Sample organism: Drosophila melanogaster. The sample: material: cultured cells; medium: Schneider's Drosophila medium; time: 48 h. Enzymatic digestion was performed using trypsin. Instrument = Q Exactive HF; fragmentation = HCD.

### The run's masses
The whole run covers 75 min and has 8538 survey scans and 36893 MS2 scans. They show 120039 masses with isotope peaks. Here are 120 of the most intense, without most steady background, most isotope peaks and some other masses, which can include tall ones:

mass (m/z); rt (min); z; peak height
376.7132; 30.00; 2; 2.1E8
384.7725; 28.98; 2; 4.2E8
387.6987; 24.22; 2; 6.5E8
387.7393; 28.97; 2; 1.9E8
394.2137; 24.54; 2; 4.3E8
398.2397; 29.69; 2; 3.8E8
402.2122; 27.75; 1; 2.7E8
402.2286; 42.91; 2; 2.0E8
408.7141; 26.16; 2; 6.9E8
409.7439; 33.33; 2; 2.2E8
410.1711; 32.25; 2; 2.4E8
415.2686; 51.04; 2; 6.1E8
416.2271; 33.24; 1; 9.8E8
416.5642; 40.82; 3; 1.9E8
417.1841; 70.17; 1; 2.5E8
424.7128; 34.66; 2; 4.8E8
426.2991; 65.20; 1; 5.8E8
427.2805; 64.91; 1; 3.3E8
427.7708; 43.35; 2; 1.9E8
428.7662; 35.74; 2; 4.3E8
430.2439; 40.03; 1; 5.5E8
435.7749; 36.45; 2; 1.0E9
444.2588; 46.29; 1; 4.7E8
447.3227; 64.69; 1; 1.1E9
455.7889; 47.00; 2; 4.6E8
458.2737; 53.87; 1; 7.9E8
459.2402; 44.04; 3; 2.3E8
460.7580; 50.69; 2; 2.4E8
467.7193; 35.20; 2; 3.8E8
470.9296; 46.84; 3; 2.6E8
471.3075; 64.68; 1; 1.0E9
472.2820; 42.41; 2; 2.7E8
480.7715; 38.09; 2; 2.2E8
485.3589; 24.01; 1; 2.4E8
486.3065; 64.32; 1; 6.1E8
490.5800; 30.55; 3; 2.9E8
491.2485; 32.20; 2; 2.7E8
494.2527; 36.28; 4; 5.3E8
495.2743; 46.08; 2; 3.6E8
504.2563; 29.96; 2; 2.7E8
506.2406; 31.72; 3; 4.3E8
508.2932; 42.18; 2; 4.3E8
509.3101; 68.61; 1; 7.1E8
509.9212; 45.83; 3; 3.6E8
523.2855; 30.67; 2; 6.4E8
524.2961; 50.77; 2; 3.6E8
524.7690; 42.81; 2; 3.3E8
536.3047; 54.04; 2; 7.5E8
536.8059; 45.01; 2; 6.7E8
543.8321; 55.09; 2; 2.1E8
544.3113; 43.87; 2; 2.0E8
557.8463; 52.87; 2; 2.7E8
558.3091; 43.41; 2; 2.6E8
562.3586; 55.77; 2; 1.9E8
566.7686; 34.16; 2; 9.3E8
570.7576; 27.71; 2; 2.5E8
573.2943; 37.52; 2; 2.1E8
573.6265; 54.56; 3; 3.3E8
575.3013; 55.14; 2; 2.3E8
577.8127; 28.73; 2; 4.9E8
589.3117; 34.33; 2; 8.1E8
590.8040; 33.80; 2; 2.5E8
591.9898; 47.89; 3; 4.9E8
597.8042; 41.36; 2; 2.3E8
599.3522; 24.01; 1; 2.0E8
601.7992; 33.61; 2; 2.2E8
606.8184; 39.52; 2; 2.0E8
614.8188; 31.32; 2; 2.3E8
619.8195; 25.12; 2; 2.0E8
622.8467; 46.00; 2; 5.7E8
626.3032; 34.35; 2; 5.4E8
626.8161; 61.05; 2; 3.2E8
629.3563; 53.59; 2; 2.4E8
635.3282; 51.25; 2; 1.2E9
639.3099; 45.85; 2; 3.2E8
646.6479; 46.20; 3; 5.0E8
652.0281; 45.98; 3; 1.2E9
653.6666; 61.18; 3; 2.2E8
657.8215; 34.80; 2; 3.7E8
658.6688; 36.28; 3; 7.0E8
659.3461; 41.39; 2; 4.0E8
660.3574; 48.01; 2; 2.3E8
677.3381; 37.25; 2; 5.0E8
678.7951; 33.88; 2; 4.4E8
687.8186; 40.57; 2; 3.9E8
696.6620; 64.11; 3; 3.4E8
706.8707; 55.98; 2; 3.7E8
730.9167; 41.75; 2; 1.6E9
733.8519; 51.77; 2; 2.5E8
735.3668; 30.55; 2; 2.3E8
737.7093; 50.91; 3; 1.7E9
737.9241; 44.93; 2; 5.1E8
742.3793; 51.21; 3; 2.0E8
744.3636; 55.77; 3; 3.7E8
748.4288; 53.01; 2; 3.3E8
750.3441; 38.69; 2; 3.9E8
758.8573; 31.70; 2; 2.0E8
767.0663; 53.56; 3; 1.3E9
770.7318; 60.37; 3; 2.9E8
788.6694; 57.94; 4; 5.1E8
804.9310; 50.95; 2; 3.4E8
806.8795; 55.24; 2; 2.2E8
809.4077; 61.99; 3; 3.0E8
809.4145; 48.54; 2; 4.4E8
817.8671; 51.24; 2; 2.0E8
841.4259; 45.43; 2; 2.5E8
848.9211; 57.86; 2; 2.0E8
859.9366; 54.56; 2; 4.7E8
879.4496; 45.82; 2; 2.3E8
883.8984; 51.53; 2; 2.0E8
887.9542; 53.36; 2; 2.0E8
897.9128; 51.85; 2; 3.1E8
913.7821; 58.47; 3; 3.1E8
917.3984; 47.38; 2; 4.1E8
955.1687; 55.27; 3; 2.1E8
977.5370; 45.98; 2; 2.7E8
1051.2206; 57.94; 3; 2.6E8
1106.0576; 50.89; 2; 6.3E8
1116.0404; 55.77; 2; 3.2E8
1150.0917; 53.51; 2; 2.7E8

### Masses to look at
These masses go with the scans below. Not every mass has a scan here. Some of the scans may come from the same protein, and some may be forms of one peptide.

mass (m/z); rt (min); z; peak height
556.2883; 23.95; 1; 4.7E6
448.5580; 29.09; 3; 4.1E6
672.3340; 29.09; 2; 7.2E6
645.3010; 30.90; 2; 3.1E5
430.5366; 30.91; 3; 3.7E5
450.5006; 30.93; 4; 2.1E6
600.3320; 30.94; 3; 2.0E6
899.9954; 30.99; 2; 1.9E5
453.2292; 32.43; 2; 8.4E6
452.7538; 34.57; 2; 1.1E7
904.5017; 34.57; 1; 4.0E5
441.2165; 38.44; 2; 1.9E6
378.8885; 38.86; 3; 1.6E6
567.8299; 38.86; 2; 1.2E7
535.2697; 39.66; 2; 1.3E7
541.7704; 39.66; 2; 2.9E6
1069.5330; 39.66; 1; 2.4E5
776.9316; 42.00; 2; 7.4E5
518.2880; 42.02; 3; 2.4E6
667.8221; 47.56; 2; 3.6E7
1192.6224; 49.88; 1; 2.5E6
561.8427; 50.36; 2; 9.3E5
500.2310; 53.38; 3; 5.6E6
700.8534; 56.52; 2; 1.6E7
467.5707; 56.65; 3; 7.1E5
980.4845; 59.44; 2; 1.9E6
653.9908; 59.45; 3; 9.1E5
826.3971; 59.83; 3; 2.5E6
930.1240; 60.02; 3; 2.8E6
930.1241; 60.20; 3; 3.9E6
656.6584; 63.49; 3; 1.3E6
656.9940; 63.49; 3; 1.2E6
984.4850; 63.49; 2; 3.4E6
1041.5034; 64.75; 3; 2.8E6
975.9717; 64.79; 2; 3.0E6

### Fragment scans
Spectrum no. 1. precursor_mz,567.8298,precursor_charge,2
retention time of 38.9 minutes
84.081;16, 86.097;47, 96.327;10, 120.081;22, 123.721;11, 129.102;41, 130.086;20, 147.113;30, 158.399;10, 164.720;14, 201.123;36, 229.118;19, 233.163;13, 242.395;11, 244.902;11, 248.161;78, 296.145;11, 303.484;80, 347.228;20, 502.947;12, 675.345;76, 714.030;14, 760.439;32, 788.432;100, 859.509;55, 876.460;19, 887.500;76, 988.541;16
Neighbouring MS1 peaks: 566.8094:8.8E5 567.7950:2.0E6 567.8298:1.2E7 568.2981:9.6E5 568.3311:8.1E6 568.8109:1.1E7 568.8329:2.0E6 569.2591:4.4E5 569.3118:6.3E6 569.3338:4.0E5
Peak labels: 147.113 y1 | 248.161 y2 | 347.228 y3 | 675.345 b5 | 788.432 b6 | 887.500 b7 | 988.541 b8 | 129.102 y1-H2O | 130.086 y1-NH3 | 760.439 a6 | 859.509 a7 | 201.123 internal-VT | 84.081 immonium K-NH3 | 86.097 immonium L/I | 120.081 immonium F
Assignment: REELFIVTK (prob. 99%)
Source protein: LD24679p (Ar5, Q9VHX4)

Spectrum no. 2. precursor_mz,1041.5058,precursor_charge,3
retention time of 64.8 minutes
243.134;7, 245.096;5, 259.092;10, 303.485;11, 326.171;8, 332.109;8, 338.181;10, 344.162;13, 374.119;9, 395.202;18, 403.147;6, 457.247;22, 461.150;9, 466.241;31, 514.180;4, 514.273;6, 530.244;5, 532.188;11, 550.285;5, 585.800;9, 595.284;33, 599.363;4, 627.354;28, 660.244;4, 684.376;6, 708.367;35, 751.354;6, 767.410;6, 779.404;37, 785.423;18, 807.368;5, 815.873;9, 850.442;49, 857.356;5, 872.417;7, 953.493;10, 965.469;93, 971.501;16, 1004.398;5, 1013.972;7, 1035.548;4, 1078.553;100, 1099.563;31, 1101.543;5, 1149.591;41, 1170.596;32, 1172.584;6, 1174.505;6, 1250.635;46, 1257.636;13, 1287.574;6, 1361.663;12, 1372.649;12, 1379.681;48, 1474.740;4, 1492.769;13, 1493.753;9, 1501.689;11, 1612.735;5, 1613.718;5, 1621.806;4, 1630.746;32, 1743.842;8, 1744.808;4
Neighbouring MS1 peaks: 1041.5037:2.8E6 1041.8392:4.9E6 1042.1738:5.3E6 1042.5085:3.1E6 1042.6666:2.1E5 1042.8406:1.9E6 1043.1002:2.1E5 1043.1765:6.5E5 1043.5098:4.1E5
Peak labels: 338.181 y2 | 395.202 y3 | 466.241 y4 | 595.284 y5 | 708.367 y6 | 779.404 y7 | 850.442 y8 | 965.469 y9 | 1078.553 y10 | 1149.591 y11 | 1250.635 y12 | 1379.681 y13 | 1492.769 y14 | 1621.806 y15 | 245.096 b2 | 344.162 b3 | 457.247 b4 | 514.273 b5 | 627.354 b6 | 684.376 b7 | 785.423 b8 | 971.501 b9 | 1099.563 b10 | 1170.596 b11 | 1257.636 b12 | 1372.649 b13 | 1501.689 b14 | 1630.746 b15 | 1743.842 b16 | 1361.663 y13-H2O | 1474.740 y14-H2O | 767.410 b8-H2O | 953.493 b9-H2O | 1612.735 b15-H2O | 1613.718 b15-NH3 | 599.363 a6 | 243.134 internal-EI | 259.092 internal-EE | 332.109 internal-SDE | 374.119 internal-DEE | 403.147 internal-ASDE | 461.150 internal-SDEE
Assignment: M[Oxidation]PVIGIGTWQASDEEIETAIDAALEAGYR (prob. 95%)
Source protein: LD24679p (Ar5, Q9VHX4)

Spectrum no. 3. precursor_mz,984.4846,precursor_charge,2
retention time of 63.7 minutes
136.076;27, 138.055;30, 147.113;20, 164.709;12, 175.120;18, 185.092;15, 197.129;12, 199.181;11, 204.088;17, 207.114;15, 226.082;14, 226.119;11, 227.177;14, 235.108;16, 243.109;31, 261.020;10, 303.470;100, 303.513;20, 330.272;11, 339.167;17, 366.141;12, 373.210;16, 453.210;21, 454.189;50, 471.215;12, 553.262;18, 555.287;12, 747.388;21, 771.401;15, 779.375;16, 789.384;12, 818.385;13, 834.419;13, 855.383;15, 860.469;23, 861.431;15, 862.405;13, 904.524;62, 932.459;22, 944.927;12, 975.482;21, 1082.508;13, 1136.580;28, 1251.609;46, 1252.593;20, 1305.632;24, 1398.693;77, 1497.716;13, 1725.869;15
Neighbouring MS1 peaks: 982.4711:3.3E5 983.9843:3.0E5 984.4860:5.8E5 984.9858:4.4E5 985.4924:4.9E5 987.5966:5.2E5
Peak labels: 147.113 y1 | 747.388 y7 | 860.469 y8 | 1136.580 y10 | 1251.609 y11 | 1398.693 y12 | 1725.869 y15 | 243.109 b2 | 471.215 b4 | 226.082 b2-NH3 | 339.167 b3-NH3 | 453.210 b4-H2O | 454.189 b4-NH3 | 553.262 b5-NH3 | 975.482 precursor-H2O++
Assignment: QNLDVFDFELTAEEVAK (prob. 99%)
Source protein: LD24679p (Ar5, Q9VHX4)

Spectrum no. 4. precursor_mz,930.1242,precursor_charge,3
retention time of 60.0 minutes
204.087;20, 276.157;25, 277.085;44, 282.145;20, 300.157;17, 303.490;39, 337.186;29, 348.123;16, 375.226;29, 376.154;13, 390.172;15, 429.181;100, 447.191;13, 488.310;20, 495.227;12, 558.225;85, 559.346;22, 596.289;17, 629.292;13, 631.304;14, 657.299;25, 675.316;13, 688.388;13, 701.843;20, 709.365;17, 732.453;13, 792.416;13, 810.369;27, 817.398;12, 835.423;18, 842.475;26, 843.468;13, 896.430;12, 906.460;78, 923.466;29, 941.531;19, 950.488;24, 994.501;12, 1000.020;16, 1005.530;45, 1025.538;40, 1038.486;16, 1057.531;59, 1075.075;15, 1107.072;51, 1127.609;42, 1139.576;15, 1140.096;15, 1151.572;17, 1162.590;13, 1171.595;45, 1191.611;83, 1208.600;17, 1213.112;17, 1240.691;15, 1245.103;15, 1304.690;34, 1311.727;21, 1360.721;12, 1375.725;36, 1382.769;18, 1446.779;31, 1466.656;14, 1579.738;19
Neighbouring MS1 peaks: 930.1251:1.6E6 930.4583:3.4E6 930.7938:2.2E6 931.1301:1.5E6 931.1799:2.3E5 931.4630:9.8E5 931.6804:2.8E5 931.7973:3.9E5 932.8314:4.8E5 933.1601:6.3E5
Peak labels: 276.157 y2 | 375.226 y3 | 488.310 y4 | 559.346 y5 | 688.388 y6 | 835.423 y7 | 906.460 y8 | 1005.530 y9 | 1191.611 y10 | 1304.690 y11 | 1375.725 y12 | 1446.779 y13 | 792.416 y14++ | 950.488 y17++ | 1000.020 y18++ | 1057.531 y19++ | 1107.072 y20++ | 1171.595 y21++ | 1245.103 y22++ | 300.157 b3 | 447.191 b4 | 941.531 y9-CH4SO | 1127.609 y10-CH4SO | 1240.691 y11-CH4SO | 1311.727 y12-CH4SO | 1382.769 y13-CH4SO | 1025.538 y19-CH4SO++ | 1075.075 y20-CH4SO++ | 1162.590 y21-H2O++ | 1213.112 y22-CH4SO++ | 282.145 b3-H2O | 429.181 b4-H2O | 558.225 b5-H2O | 657.299 b6-H2O | 1466.656 b14-H2O | 1579.738 b15-H2O | 277.085 internal-M[Oxidation]E | 348.123 internal-AM[Oxidation]E | 376.154 internal-M[Oxidation]EV | 390.172 internal-LM[Oxidation]E
Assignment: EGLM[Oxidation]EVDVTTNHAAIWVAM[Oxidation]EALVEK (prob. 99%)
Source protein: LD24679p (Ar5, Q9VHX4)

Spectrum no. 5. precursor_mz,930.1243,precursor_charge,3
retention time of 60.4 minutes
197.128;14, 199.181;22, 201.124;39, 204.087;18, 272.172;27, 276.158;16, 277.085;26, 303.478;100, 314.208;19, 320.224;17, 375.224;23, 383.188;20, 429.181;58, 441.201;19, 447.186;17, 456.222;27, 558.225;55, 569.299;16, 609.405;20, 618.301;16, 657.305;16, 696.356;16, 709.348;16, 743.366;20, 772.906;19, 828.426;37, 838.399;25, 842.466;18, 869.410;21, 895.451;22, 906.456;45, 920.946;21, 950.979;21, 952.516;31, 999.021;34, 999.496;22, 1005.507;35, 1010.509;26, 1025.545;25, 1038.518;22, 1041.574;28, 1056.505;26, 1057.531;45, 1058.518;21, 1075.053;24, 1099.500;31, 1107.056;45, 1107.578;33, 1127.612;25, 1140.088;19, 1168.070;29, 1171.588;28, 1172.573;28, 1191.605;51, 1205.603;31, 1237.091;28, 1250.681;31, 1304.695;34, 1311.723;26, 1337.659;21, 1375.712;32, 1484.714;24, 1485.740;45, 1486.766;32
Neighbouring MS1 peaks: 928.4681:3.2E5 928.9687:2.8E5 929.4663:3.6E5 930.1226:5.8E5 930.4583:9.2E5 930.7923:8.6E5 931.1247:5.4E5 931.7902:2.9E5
The same precursor as scan 4 and at about the same time. The peaks in common include scan 4's y3, y8, y10, y11, y12, y19++, y20++ and y21++.
Peak labels: 276.158 y2 | 375.224 y3 | 906.456 y8 | 1191.605 y10 | 1304.695 y11 | 1375.712 y12 | 1057.531 y19++ | 1107.056 y20++ | 1171.588 y21++ | 447.186 b4 | 842.466 y8-CH4SO | 1127.612 y10-CH4SO | 1311.723 y12-CH4SO | 429.181 b4-H2O | 558.225 b5-H2O
Assignment: EGLM[Oxidation]EVDVTTNHAAIWVAM[Oxidation]EALVEK (prob. 90%)
Source protein: LD24679p (Ar5, Q9VHX4)

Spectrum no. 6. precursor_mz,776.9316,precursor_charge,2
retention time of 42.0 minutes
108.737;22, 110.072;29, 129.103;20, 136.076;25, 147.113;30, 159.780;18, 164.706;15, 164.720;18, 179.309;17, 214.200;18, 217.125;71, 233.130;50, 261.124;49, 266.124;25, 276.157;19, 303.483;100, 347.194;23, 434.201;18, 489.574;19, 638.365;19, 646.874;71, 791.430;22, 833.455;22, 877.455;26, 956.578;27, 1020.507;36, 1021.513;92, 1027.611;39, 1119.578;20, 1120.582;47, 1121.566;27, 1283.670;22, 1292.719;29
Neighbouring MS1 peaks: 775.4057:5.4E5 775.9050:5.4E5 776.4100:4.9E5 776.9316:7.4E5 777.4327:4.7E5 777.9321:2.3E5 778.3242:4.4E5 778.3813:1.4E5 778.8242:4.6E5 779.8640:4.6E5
Peak labels: 147.113 y1 | 276.157 y2 | 347.194 y3 | 956.578 y9 | 1027.611 y10 | 1292.719 y12 | 646.874 y12++ | 261.124 b2 | 434.201 b8++ | 129.103 y1-H2O | 638.365 y12-NH3++ | 233.130 a2 | 110.072 immonium H | 136.076 immonium Y
Assignment: YPHQAVNGLLLAEK (prob. 99%)
Source protein: ER membrane protein complex subunit 8/9 homolog (EMC8-9, Q9W1Y1)

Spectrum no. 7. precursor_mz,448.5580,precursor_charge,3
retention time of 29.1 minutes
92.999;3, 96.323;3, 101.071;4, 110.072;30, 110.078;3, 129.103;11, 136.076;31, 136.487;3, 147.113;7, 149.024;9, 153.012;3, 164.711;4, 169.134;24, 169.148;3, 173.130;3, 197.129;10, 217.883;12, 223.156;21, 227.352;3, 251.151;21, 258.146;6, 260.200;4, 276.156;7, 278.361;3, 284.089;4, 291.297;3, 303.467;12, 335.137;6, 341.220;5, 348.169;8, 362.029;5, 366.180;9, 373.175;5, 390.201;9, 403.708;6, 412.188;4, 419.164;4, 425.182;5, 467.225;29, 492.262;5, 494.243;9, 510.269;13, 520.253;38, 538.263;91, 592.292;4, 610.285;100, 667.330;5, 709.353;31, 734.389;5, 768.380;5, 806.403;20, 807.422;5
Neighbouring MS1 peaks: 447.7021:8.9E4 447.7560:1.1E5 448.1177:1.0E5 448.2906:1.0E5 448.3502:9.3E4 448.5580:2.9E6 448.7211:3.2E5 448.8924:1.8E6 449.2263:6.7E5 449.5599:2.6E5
Peak labels: 147.113 y1 | 276.156 y2 | 390.201 y3 | 610.285 y5 | 709.353 y6 | 806.403 y7 | 403.708 y7++ | 251.151 b2 | 366.180 b3 | 467.225 b4 | 538.263 b5 | 734.389 b7 | 129.103 y1-H2O | 258.146 y2-H2O | 373.175 y3-NH3 | 348.169 b3-H2O | 520.253 b5-H2O | 223.156 a2 | 510.269 a5 | 169.134 internal-PV-CO | 197.129 internal-PV | 335.137 internal-YGN | 110.072 immonium H | 136.076 immonium Y
Assignment: HIDTAPVYGNEK (prob. 99%)
Source protein: LD24679p (Ar5, Q9VHX4)

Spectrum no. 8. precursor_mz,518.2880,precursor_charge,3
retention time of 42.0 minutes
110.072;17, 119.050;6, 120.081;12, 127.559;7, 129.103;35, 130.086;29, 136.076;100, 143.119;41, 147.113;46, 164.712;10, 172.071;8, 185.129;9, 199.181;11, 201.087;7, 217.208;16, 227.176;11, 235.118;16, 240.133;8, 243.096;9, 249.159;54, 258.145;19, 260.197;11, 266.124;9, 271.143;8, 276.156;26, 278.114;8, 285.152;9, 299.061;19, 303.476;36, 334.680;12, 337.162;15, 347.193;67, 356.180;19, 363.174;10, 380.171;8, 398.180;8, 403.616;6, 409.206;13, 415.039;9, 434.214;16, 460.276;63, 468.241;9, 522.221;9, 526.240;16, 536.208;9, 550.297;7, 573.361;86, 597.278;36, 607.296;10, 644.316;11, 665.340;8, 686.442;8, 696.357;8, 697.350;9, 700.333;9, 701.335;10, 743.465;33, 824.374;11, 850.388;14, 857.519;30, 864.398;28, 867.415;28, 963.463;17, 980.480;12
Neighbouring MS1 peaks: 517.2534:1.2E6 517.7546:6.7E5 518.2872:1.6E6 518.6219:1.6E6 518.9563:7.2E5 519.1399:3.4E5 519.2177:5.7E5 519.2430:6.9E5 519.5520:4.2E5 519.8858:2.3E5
Same neutral mass as scan 6, at another charge and at about the same time. Shared peaks include scan 6's y1, y2 and y3.
Peak labels: 147.113 y1 | 276.156 y2 | 347.193 y3 | 460.276 y4 | 573.361 y5 | 686.442 y6 | 743.465 y7 | 857.519 y8 | 398.180 b3 | 526.240 b4 | 597.278 b5 | 696.357 b6 | 867.415 b8 | 434.214 b8++ | 129.103 y1-H2O | 130.086 y1-NH3 | 258.145 y2-H2O | 380.171 b3-H2O | 850.388 b8-NH3 | 963.463 b9-NH3 | 172.071 internal-NG | 185.129 internal-LA | 199.181 internal-LL-CO | 201.087 internal-AE | 227.176 internal-LL | 235.118 internal-PH | 266.124 internal-HQ | 337.162 internal-HQA | 110.072 immonium H | 136.076 immonium Y
Assignment: YPHQAVNGLLLAEK (prob. 99%)
Source protein: ER membrane protein complex subunit 8/9 homolog (EMC8-9, Q9W1Y1)

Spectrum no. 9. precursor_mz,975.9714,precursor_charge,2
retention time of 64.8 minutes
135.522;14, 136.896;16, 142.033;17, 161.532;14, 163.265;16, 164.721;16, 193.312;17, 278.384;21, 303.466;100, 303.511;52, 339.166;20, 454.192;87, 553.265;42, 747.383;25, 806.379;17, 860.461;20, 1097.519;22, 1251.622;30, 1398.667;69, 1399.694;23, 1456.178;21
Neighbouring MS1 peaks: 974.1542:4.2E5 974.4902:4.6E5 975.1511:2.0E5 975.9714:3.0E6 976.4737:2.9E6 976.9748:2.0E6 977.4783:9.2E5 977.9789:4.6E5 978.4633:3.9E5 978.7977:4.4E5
Relative to scan 3, this peptide measures about 17.03 Da lighter. Shared peaks include scan 3's y7, y8, y11 and y12. Moved by the same mass: that scan's b4 to 454.192.
Peak labels: 747.383 y7 | 860.461 y8 | 1251.622 y11 | 1398.667 y12 | 339.166 b3 | 454.192 b4 | 553.265 b5
Assignment: [Gln->pyro-Glu]-QNLDVFDFELTAEEVAK (prob. 90%)
Source protein: LD24679p (Ar5, Q9VHX4)

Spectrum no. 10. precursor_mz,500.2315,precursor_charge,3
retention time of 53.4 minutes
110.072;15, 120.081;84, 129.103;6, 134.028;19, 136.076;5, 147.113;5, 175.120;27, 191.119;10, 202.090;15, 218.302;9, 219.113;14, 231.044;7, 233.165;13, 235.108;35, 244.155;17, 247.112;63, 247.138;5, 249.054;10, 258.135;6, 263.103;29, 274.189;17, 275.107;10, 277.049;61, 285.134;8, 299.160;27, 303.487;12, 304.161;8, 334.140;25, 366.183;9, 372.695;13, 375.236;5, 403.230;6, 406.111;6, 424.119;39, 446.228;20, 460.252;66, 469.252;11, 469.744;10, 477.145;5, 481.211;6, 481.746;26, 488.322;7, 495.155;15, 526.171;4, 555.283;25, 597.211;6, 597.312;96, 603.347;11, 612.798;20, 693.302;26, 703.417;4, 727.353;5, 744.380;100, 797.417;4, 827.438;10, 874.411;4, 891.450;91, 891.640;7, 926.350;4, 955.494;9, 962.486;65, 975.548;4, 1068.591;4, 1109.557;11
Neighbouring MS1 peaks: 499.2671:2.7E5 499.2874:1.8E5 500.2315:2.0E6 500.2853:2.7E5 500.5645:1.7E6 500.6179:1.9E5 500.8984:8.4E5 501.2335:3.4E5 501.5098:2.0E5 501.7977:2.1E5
Peak labels: 175.120 y1 | 304.161 y2 | 403.230 y3 | 460.252 y4 | 597.312 y5 | 299.160 y5++ | 744.380 y6 | 372.695 y6++ | 891.450 y7 | 446.228 y7++ | 962.486 y8 | 481.746 y8++ | 1109.557 y9 | 555.283 y9++ | 612.798 y10++ | 693.302 y11++ | 275.107 b2 | 727.353 y6-NH3 | 247.112 a2 | 191.119 internal-FA-CO | 219.113 internal-FA | 235.108 internal-DF-CO | 249.054 internal-C[+58.0055]D-CO | 263.103 internal-DF | 277.049 internal-C[+58.0055]D | 285.134 internal-FH | 334.140 internal-DFA | 366.183 internal-FAF | 424.119 internal-C[+58.0055]DF | 481.211 internal-DFAF | 495.155 internal-C[+58.0055]DFA | 110.072 immonium H | 120.081 immonium F
Assignment: IC[+58.0055]DFAFFHGVER (prob. 90%)
Source protein: LD24679p (Ar5, Q9VHX4)

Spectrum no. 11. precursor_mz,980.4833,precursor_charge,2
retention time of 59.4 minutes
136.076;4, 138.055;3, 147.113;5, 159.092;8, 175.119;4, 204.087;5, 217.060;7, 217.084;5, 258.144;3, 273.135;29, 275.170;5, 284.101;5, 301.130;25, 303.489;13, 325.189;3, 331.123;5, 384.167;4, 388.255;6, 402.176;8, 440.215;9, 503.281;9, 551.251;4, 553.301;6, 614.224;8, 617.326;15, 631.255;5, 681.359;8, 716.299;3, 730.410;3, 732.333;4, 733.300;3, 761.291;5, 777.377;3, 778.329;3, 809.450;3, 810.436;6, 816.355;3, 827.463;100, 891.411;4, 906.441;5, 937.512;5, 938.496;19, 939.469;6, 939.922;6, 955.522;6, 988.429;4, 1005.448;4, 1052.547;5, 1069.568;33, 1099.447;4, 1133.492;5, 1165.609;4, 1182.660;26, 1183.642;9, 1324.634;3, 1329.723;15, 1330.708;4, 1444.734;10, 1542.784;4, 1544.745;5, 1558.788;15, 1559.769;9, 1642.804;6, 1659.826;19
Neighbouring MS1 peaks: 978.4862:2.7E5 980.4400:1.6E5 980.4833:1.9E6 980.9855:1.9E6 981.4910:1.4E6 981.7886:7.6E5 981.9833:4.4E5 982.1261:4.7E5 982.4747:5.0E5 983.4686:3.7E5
Peak labels: 147.113 y1 | 275.170 y2 | 388.255 y3 | 503.281 y4 | 617.326 y5 | 730.410 y6 | 827.463 y7 | 955.522 y8 | 1069.568 y9 | 1182.660 y10 | 1329.723 y11 | 1444.734 y12 | 1558.788 y13 | 1659.826 y14 | 301.130 b2 | 402.176 b3 | 631.255 b5 | 778.329 b6 | 891.411 b7 | 1005.448 b8 | 1133.492 b9 | 258.144 y2-NH3 | 809.450 y7-H2O | 810.436 y7-NH3 | 937.512 y8-H2O | 938.496 y8-NH3 | 1052.547 y9-NH3 | 1165.609 y10-NH3 | 1642.804 y14-NH3 | 284.101 b2-NH3 | 384.167 b3-H2O | 614.224 b5-NH3 | 761.291 b6-NH3 | 988.429 b8-NH3 | 273.135 a2 | 325.189 internal-PLN | 331.123 internal-TND | 440.215 internal-PLND | 553.301 internal-PLNDL | 681.359 internal-PLNDLQ | 159.092 immonium W
Assignment: NWTNDFLNQPLNDLQK (prob. 99%)
Source protein: ER membrane protein complex subunit 8/9 homolog (EMC8-9, Q9W1Y1)

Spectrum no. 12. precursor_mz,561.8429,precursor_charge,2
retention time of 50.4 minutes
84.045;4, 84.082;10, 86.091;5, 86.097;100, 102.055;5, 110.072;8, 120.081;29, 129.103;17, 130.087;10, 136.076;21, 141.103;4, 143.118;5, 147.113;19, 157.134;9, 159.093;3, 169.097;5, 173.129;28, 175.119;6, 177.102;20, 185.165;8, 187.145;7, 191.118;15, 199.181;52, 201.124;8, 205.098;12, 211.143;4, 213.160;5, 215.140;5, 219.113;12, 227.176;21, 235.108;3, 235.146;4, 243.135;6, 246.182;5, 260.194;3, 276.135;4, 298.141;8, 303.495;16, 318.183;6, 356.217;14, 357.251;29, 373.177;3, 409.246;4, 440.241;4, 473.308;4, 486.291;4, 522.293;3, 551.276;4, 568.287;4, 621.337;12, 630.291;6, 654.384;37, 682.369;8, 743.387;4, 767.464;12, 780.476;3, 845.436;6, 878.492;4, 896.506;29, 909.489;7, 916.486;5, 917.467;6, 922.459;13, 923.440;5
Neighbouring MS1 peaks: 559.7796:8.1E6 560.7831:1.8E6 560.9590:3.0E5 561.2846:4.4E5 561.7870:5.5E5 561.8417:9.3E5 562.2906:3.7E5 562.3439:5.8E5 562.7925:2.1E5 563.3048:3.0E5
Peak labels: 147.113 y1 | 260.194 y2 | 357.251 y3 | 486.291 y4 | 654.384 y6 | 767.464 y7 | 896.506 y8 | 227.176 b2 | 356.217 b3 | 129.103 y1-H2O | 130.087 y1-NH3 | 878.492 y8-H2O | 440.241 y8-NH3++ | 199.181 a2 | 141.103 internal-PA-CO | 169.097 internal-PA | 211.143 internal-LP | 215.140 internal-IE-CO | 243.135 internal-IE | 298.141 internal-PAE | 84.045 immonium E-H2O | 84.082 immonium K-NH3 | 86.097 immonium L/I | 102.055 immonium E
Assignment: LIELPAEPLK (prob. 99%)
Source protein: Hormone-sensitive lipase, isoform A (Hsl, Q7JR83)

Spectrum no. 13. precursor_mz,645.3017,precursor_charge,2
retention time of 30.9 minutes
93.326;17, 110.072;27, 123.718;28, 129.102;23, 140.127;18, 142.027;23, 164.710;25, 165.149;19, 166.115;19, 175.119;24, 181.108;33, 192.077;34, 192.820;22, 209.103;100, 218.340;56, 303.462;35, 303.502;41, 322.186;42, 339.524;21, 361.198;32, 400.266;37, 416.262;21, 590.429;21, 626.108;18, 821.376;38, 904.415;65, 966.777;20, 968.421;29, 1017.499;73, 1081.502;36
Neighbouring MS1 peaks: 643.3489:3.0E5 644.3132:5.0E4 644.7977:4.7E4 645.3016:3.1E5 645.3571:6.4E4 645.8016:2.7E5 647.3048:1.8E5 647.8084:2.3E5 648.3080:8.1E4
Peak labels: 175.119 y1 | 361.198 y2 | 821.376 y6 | 968.421 y7 | 1081.502 y8 | 209.103 b2 | 322.186 b3 | 904.415 y7-CH4SO | 1017.499 y8-CH4SO | 181.108 a2 | 110.072 immonium H
Assignment: AHLM[Oxidation]TETEWR (prob. 99%)
Source protein: Cyclin-dependent kinases regulatory subunit (Cks85A, Q9VHN1)

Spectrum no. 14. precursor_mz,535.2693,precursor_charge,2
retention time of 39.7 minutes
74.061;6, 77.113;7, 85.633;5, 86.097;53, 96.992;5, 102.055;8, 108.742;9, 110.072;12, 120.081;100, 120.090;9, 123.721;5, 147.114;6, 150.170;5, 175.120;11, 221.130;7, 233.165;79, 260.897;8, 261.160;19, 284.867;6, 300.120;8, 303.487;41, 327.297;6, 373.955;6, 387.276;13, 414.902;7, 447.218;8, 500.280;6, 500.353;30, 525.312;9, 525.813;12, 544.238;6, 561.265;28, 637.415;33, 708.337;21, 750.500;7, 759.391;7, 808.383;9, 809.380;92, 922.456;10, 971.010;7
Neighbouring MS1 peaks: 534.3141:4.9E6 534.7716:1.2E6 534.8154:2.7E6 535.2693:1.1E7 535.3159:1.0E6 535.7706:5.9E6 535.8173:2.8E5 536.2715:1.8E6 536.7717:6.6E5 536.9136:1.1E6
Peak labels: 147.114 y1 | 447.218 y4 | 561.265 y5 | 708.337 y6 | 809.380 y7 | 922.456 y8 | 261.160 b2 | 544.238 y5-NH3 | 233.165 a2 | 74.061 immonium T | 86.097 immonium L/I | 102.055 immonium E | 120.081 immonium F
Assignment: FLTFNNGEK (prob. 99%)
Source protein: LD24679p (Ar5, Q9VHX4)

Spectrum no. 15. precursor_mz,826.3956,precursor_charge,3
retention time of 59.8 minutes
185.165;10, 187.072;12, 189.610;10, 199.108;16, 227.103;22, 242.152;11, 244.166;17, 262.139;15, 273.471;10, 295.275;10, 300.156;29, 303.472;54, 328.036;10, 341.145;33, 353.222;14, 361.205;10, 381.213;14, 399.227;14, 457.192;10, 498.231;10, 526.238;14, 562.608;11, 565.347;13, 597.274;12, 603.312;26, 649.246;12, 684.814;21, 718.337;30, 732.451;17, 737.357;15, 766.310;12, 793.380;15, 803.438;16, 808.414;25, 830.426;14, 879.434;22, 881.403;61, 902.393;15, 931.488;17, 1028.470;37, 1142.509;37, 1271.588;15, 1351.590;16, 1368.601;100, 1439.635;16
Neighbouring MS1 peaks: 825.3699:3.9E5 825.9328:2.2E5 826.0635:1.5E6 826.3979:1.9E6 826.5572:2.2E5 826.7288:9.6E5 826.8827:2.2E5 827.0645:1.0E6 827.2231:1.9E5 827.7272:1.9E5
Peak labels: 262.139 y2 | 361.205 y3 | 603.312 y5 | 718.337 y6 | 881.403 y7 | 1028.470 y8 | 1142.509 y9 | 1368.601 y11 | 684.814 y11++ | 1439.635 y12 | 187.072 b2 | 300.156 b3 | 399.227 b4 | 803.438 b8 | 1351.590 y11-NH3 | 381.213 b4-H2O | 199.108 internal-PE-CO | 227.103 internal-PE | 242.152 internal-IAG | 341.145 internal-PEN | 766.310 internal-PENFYD
Assignment: EGLVIAGYYAAPENFYDNQVDK via the M+1 peak (prob. 99%)
Source protein: ER membrane protein complex subunit 8/9 homolog (EMC8-9, Q9W1Y1)

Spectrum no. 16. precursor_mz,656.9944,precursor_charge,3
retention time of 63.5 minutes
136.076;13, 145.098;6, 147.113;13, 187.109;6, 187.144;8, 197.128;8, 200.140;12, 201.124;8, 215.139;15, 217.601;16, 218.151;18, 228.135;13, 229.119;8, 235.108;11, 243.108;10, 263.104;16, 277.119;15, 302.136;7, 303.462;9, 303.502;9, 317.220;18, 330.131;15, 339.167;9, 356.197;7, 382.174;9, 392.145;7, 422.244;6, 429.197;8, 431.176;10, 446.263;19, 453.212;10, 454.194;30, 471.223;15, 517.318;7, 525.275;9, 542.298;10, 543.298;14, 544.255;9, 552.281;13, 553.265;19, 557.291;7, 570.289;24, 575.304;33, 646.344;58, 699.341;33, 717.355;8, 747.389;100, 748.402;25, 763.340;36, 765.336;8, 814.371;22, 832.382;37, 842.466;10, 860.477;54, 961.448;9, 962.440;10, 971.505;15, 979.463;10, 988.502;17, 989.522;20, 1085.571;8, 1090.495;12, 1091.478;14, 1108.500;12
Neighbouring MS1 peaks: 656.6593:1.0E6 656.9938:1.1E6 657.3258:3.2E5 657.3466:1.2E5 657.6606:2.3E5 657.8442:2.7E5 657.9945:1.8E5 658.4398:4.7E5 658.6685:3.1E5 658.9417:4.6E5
Peak labels: 147.113 y1 | 218.151 y2 | 317.220 y3 | 446.263 y4 | 575.304 y5 | 646.344 y6 | 747.389 y7 | 860.477 y8 | 989.522 y9 | 243.108 b2 | 356.197 b3 | 471.223 b4 | 570.289 b5 | 717.355 b6 | 832.382 b7 | 979.463 b8 | 1108.500 b9 | 200.140 y2-H2O | 201.124 y2-NH3 | 557.291 y5-H2O | 842.466 y8-H2O | 971.505 y9-H2O | 339.167 b3-NH3 | 453.212 b4-H2O | 454.194 b4-NH3 | 552.281 b5-H2O | 553.265 b5-NH3 | 699.341 b6-H2O | 814.371 b7-H2O | 961.448 b8-H2O | 962.440 b8-NH3 | 1090.495 b9-H2O | 1091.478 b9-NH3 | 542.298 a5 | 187.144 internal-LT-CO | 197.128 internal-LT-H2O | 215.139 internal-LT | 228.135 internal-NL | 229.119 internal-LD | 235.108 internal-FD-CO | 263.104 internal-FD | 277.119 internal-FE | 302.136 internal-TAE | 330.131 internal-AEE | 392.145 internal-DFE | 429.197 internal-AEEV | 431.176 internal-TAEE | 543.298 a5 iso1
Assignment: QNLDVFDFELTAEEVAK via the M+1 peak (prob. 99%)
Source protein: LD24679p (Ar5, Q9VHX4)

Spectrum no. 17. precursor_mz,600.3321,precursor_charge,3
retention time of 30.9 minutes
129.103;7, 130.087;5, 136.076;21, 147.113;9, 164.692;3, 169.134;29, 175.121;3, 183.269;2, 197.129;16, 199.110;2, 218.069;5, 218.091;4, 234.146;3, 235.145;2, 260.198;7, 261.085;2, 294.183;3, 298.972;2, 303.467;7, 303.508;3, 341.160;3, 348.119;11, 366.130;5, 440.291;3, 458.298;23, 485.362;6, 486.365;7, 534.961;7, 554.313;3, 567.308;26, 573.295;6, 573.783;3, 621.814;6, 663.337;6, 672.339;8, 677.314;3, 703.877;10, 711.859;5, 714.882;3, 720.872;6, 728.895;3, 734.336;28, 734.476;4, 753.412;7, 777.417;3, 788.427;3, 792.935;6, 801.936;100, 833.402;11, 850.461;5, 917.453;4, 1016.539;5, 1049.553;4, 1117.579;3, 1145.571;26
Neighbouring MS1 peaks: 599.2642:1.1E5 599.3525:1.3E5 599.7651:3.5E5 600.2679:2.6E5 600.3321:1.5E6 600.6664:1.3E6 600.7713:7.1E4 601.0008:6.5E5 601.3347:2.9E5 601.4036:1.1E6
Peak labels: 147.113 y1 | 260.198 y2 | 458.298 y4 | 1049.553 y9 | 703.877 y12++ | 753.412 y13++ | 801.936 y14++ | 534.961 y14+++ | 850.461 y15++ | 567.308 y15+++ | 197.129 b2 | 294.183 b3 | 129.103 y1-H2O | 130.087 y1-NH3 | 440.291 y4-H2O | 792.935 y14-H2O++ | 169.134 a2 | 199.110 internal-PT
Assignment: VPPVSNRPHEVEPTIK (prob. 99%)
Source protein: LD24679p (Ar5, Q9VHX4)

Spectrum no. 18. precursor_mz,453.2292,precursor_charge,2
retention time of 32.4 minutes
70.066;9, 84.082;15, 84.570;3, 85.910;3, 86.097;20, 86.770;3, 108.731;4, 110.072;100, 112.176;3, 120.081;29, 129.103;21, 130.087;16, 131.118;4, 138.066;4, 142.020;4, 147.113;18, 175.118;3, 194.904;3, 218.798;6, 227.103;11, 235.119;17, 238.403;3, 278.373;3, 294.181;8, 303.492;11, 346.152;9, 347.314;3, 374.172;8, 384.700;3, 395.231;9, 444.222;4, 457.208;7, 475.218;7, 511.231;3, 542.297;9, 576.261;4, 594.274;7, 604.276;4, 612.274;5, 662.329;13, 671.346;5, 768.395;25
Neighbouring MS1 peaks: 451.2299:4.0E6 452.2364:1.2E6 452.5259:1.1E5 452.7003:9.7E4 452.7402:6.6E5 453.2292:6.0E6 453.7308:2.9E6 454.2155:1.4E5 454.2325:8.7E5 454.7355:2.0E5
Peak labels: 147.113 y1 | 294.181 y2 | 395.231 y3 | 542.297 y4 | 671.346 y5 | 768.395 y6 | 384.700 y6++ | 235.119 b2 | 511.231 b4 | 612.274 b5 | 129.103 y1-H2O | 130.087 y1-NH3 | 346.152 b3-H2O | 594.274 b5-H2O | 444.222 precursor-H2O++ | 227.103 internal-PE | 374.172 internal-PEF | 475.218 internal-PEFT | 70.066 immonium P | 84.082 immonium K-NH3 | 110.072 immonium H | 120.081 immonium F
Assignment: HPEFTFK (prob. 99%)
Source protein: LD24679p (Ar5, Q9VHX4)

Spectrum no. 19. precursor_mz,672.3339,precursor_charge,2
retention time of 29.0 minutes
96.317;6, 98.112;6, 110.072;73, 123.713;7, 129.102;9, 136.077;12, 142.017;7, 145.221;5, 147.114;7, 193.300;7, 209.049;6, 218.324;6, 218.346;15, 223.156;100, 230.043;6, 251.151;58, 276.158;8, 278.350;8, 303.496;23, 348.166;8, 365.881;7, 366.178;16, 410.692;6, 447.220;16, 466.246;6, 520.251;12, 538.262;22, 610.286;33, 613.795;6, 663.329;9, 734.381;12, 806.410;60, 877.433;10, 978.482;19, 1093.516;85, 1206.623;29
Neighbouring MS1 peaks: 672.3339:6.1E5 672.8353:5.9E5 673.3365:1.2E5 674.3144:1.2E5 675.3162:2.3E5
Same neutral mass as scan 7, in a different charge state and at about the same time. Shared peaks include that scan's b2, b3, b5, b7, y1, y2, y5 and y7.
Peak labels: 147.114 y1 | 276.158 y2 | 447.220 y4 | 610.286 y5 | 806.410 y7 | 877.433 y8 | 978.482 y9 | 1093.516 y10 | 1206.623 y11 | 251.151 b2 | 366.178 b3 | 538.262 b5 | 734.381 b7 | 129.102 y1-H2O | 348.166 b3-H2O | 520.251 b5-H2O | 223.156 a2 | 663.329 precursor-H2O++ | 110.072 immonium H | 136.077 immonium Y
Assignment: HIDTAPVYGNEK (prob. 99%)
Source protein: LD24679p (Ar5, Q9VHX4)

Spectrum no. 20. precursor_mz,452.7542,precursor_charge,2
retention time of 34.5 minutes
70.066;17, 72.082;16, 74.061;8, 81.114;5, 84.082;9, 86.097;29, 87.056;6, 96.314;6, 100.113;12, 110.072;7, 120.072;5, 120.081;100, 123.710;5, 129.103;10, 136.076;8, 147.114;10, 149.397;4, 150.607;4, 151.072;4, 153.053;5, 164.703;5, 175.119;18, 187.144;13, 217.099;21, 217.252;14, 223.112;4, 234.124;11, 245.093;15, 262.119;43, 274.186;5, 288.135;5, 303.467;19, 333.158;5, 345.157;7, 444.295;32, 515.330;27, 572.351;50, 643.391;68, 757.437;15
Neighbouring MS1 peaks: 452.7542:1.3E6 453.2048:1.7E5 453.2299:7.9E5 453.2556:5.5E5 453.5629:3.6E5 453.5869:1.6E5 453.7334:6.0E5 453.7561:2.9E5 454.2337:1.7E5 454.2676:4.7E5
Peak labels: 175.119 y1 | 274.186 y2 | 444.295 y4 | 515.330 y5 | 572.351 y6 | 643.391 y7 | 757.437 y8 | 262.119 b2 | 333.158 b3 | 245.093 b2-NH3 | 234.124 a2 | 72.082 immonium V | 86.097 immonium L/I | 87.056 immonium N | 120.081 immonium F
Assignment: FNAGAGIVR (prob. 99%)
Source protein: LD24679p (Ar5, Q9VHX4)

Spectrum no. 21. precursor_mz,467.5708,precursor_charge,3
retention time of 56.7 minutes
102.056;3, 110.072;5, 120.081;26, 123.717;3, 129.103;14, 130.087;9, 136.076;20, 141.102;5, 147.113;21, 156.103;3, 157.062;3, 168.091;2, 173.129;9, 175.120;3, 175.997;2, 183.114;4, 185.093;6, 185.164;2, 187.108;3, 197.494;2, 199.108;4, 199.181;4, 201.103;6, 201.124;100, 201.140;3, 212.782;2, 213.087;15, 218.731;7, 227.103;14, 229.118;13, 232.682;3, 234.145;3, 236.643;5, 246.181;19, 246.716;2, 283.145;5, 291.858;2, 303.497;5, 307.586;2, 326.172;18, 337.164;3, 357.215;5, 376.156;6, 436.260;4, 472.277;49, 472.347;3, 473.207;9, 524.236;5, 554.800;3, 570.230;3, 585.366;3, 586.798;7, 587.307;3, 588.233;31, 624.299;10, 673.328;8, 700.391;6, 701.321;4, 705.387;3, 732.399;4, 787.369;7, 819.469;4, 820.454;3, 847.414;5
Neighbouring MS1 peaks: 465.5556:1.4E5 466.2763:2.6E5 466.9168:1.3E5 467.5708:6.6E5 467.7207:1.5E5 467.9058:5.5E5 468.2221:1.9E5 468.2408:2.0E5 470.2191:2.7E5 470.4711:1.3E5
Peak labels: 147.113 y1 | 246.181 y2 | 472.277 y4 | 236.643 y4++ | 585.366 y5 | 700.391 y6 | 847.414 y7 | 586.798 y10++ | 229.118 b2 | 326.172 b3 | 701.321 b6 | 129.103 y1-H2O | 130.087 y1-NH3 | 357.215 y3-H2O | 554.800 y10-CH4SO++ | 201.124 a2 | 673.328 a6 | 185.093 internal-PD-CO | 199.108 internal-PE-CO | 213.087 internal-PD | 227.103 internal-PE | 376.156 internal-DLM[Oxidation] | 473.207 internal-PDLM[Oxidation] | 588.233 internal-PDLM[Oxidation]D | 102.056 immonium E
Assignment: DLPDLM[Oxidation]DIPEVK (prob. 99%)
Source protein: LD24679p (Ar5, Q9VHX4)

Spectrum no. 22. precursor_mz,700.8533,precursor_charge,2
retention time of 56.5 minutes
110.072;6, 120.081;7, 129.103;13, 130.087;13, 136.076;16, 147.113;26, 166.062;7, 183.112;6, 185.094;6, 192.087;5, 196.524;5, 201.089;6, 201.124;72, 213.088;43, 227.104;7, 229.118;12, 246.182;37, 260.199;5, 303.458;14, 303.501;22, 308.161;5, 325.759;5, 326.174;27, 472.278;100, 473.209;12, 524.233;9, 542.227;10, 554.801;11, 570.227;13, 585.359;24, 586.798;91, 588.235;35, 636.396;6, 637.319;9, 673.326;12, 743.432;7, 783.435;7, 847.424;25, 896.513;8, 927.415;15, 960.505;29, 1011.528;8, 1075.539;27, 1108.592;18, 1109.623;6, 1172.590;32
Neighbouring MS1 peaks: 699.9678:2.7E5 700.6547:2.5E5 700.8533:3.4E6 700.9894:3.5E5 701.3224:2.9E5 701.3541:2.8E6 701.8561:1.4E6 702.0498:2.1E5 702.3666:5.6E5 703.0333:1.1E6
Same neutral mass as scan 21, in a different charge state and at about the same time. Shared peaks include scan 21's b2, b3, y1, y2, y4, y5, y7 and y10++.
Peak labels: 147.113 y1 | 246.182 y2 | 472.278 y4 | 585.359 y5 | 847.424 y7 | 960.505 y8 | 1075.539 y9 | 1172.590 y10 | 586.798 y10++ | 229.118 b2 | 326.174 b3 | 129.103 y1-H2O | 130.087 y1-NH3 | 896.513 y8-CH4SO | 1108.592 y10-CH4SO | 554.801 y10-CH4SO++ | 308.161 b3-H2O | 637.319 b6-CH4SO | 201.124 a2 | 185.094 internal-PD-CO | 213.088 internal-PD | 227.104 internal-PE | 473.209 internal-PDLM[Oxidation] | 588.235 internal-PDLM[Oxidation]D
Assignment: DLPDLM[Oxidation]DIPEVK (prob. 99%)
Source protein: LD24679p (Ar5, Q9VHX4)

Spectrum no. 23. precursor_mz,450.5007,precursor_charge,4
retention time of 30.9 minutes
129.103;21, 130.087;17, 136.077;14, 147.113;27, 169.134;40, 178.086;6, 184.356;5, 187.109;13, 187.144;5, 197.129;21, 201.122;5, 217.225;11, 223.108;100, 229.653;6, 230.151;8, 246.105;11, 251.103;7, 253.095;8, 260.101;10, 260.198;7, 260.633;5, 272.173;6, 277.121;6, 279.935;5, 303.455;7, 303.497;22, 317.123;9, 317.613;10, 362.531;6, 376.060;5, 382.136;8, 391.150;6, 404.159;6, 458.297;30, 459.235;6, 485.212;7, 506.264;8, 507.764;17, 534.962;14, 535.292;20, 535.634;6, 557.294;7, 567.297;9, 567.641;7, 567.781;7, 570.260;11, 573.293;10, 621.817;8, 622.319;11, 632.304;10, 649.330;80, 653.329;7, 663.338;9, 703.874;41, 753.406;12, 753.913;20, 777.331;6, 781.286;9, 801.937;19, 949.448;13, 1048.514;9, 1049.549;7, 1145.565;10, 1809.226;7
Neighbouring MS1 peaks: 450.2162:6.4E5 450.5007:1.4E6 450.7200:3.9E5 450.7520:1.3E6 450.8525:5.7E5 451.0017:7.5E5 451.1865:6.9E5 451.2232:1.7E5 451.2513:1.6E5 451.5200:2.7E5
The same neutral mass as scan 17, in a different charge state and at about the same time. Shared peaks include that scan's y1, y2, y4, y9, y12++, y13++, y14++ and y14+++.
Peak labels: 147.113 y1 | 260.198 y2 | 458.297 y4 | 229.653 y4++ | 1049.549 y9 | 703.874 y12++ | 753.406 y13++ | 801.937 y14++ | 534.962 y14+++ | 197.129 b2 | 557.294 b10++ | 129.103 y1-H2O | 130.087 y1-NH3 | 169.134 a2 | 535.292 y14+++ iso1 | 753.913 y13++ iso1
Assignment: VPPVSNRPHEVEPTIK (prob. 99%)
Source protein: LD24679p (Ar5, Q9VHX4)

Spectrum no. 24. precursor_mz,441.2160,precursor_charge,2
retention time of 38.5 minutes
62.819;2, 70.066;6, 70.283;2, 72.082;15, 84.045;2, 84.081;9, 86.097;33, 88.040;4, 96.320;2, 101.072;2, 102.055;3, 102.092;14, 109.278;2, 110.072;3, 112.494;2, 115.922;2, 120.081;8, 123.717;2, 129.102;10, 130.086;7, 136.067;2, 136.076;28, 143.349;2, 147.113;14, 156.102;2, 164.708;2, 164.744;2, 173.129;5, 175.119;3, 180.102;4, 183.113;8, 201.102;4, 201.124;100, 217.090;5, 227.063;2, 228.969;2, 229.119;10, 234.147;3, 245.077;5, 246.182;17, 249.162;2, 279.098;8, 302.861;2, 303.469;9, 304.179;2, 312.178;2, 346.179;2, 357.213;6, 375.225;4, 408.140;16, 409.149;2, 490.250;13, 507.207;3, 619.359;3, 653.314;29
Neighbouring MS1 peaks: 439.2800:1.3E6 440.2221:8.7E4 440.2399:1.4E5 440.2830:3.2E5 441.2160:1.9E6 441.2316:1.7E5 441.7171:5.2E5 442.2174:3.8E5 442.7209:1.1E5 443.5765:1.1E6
Peak labels: 147.113 y1 | 246.182 y2 | 375.225 y3 | 490.250 y4 | 653.314 y5 | 229.119 b2 | 507.207 b4 | 129.102 y1-H2O | 130.086 y1-NH3 | 357.213 y3-H2O | 88.040 a1 | 201.124 a2 | 245.077 internal-DE | 279.098 internal-YD | 408.140 internal-YDE | 72.082 immonium V | 84.045 immonium E-H2O | 84.081 immonium K-NH3 | 86.097 immonium L/I | 102.055 immonium E | 136.076 immonium Y
Assignment: DLYDEVK (prob. 99%)
Source protein: H/ACA ribonucleoprotein complex subunit 2 (NHP2, Q9V3U2)

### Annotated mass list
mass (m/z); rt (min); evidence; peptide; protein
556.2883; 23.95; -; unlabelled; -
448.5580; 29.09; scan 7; HIDTAPVYGNEK; Ar5
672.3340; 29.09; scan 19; HIDTAPVYGNEK; Ar5
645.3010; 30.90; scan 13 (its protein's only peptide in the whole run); AHLM[Oxidation]TETEWR; Cks85A (rests on one peptide)
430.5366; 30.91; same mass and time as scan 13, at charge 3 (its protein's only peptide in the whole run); AHLM[Oxidation]TETEWR; Cks85A (rests on one peptide)
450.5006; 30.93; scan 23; VPPVSNRPHEVEPTIK; Ar5
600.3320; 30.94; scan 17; VPPVSNRPHEVEPTIK; Ar5
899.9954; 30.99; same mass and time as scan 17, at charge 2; VPPVSNRPHEVEPTIK; Ar5
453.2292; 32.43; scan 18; HPEFTFK; Ar5
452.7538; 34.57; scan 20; FNAGAGIVR; Ar5
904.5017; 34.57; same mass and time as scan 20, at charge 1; FNAGAGIVR; Ar5
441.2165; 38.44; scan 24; DLYDEVK; NHP2
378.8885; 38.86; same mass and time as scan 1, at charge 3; REELFIVTK; Ar5
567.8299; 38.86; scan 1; REELFIVTK; Ar5
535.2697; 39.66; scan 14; FLTFNNGEK; Ar5
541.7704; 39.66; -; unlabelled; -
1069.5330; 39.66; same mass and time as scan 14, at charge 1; FLTFNNGEK; Ar5
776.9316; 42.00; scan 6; YPHQAVNGLLLAEK; EMC8-9
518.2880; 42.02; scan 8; YPHQAVNGLLLAEK; EMC8-9
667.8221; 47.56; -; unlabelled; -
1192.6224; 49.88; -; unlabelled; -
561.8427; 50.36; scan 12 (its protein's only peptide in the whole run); LIELPAEPLK; Hsl (rests on one peptide)
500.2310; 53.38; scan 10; IC[+58.0055]DFAFFHGVER; Ar5
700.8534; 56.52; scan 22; DLPDLM[Oxidation]DIPEVK; Ar5
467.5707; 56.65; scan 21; DLPDLM[Oxidation]DIPEVK; Ar5
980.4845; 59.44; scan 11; NWTNDFLNQPLNDLQK; EMC8-9
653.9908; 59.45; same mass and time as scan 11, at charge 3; NWTNDFLNQPLNDLQK; EMC8-9
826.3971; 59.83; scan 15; EGLVIAGYYAAPENFYDNQVDK via the M+1 peak; EMC8-9
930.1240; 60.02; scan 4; EGLM[Oxidation]EVDVTTNHAAIWVAM[Oxidation]EALVEK; Ar5
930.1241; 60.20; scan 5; EGLM[Oxidation]EVDVTTNHAAIWVAM[Oxidation]EALVEK; Ar5
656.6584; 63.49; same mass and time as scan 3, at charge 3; QNLDVFDFELTAEEVAK; Ar5
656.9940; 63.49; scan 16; QNLDVFDFELTAEEVAK via the M+1 peak; Ar5
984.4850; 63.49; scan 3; QNLDVFDFELTAEEVAK; Ar5
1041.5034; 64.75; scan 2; M[Oxidation]PVIGIGTWQASDEEIETAIDAALEAGYR; Ar5
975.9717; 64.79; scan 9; [Gln->pyro-Glu]-QNLDVFDFELTAEEVAK; Ar5

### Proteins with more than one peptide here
- Scans 1, 2, 3, 4, 5, 7, 9, 10, 14, 16, 17, 18, 19, 20, 21, 22 and 23: 11 peptides of LD24679p (Ar5, Q9VHX4). These scans cover residues 6-55, 72-96, 131-155, 223-243, 280-296 and 306-324 of its 329 residues.
- Scans 6, 8, 11 and 15: 3 peptides of ER membrane protein complex subunit 8/9 homolog (EMC8-9, Q9W1Y1). These scans cover residues 21-34, 74-95 and 186-201 of its 203 residues.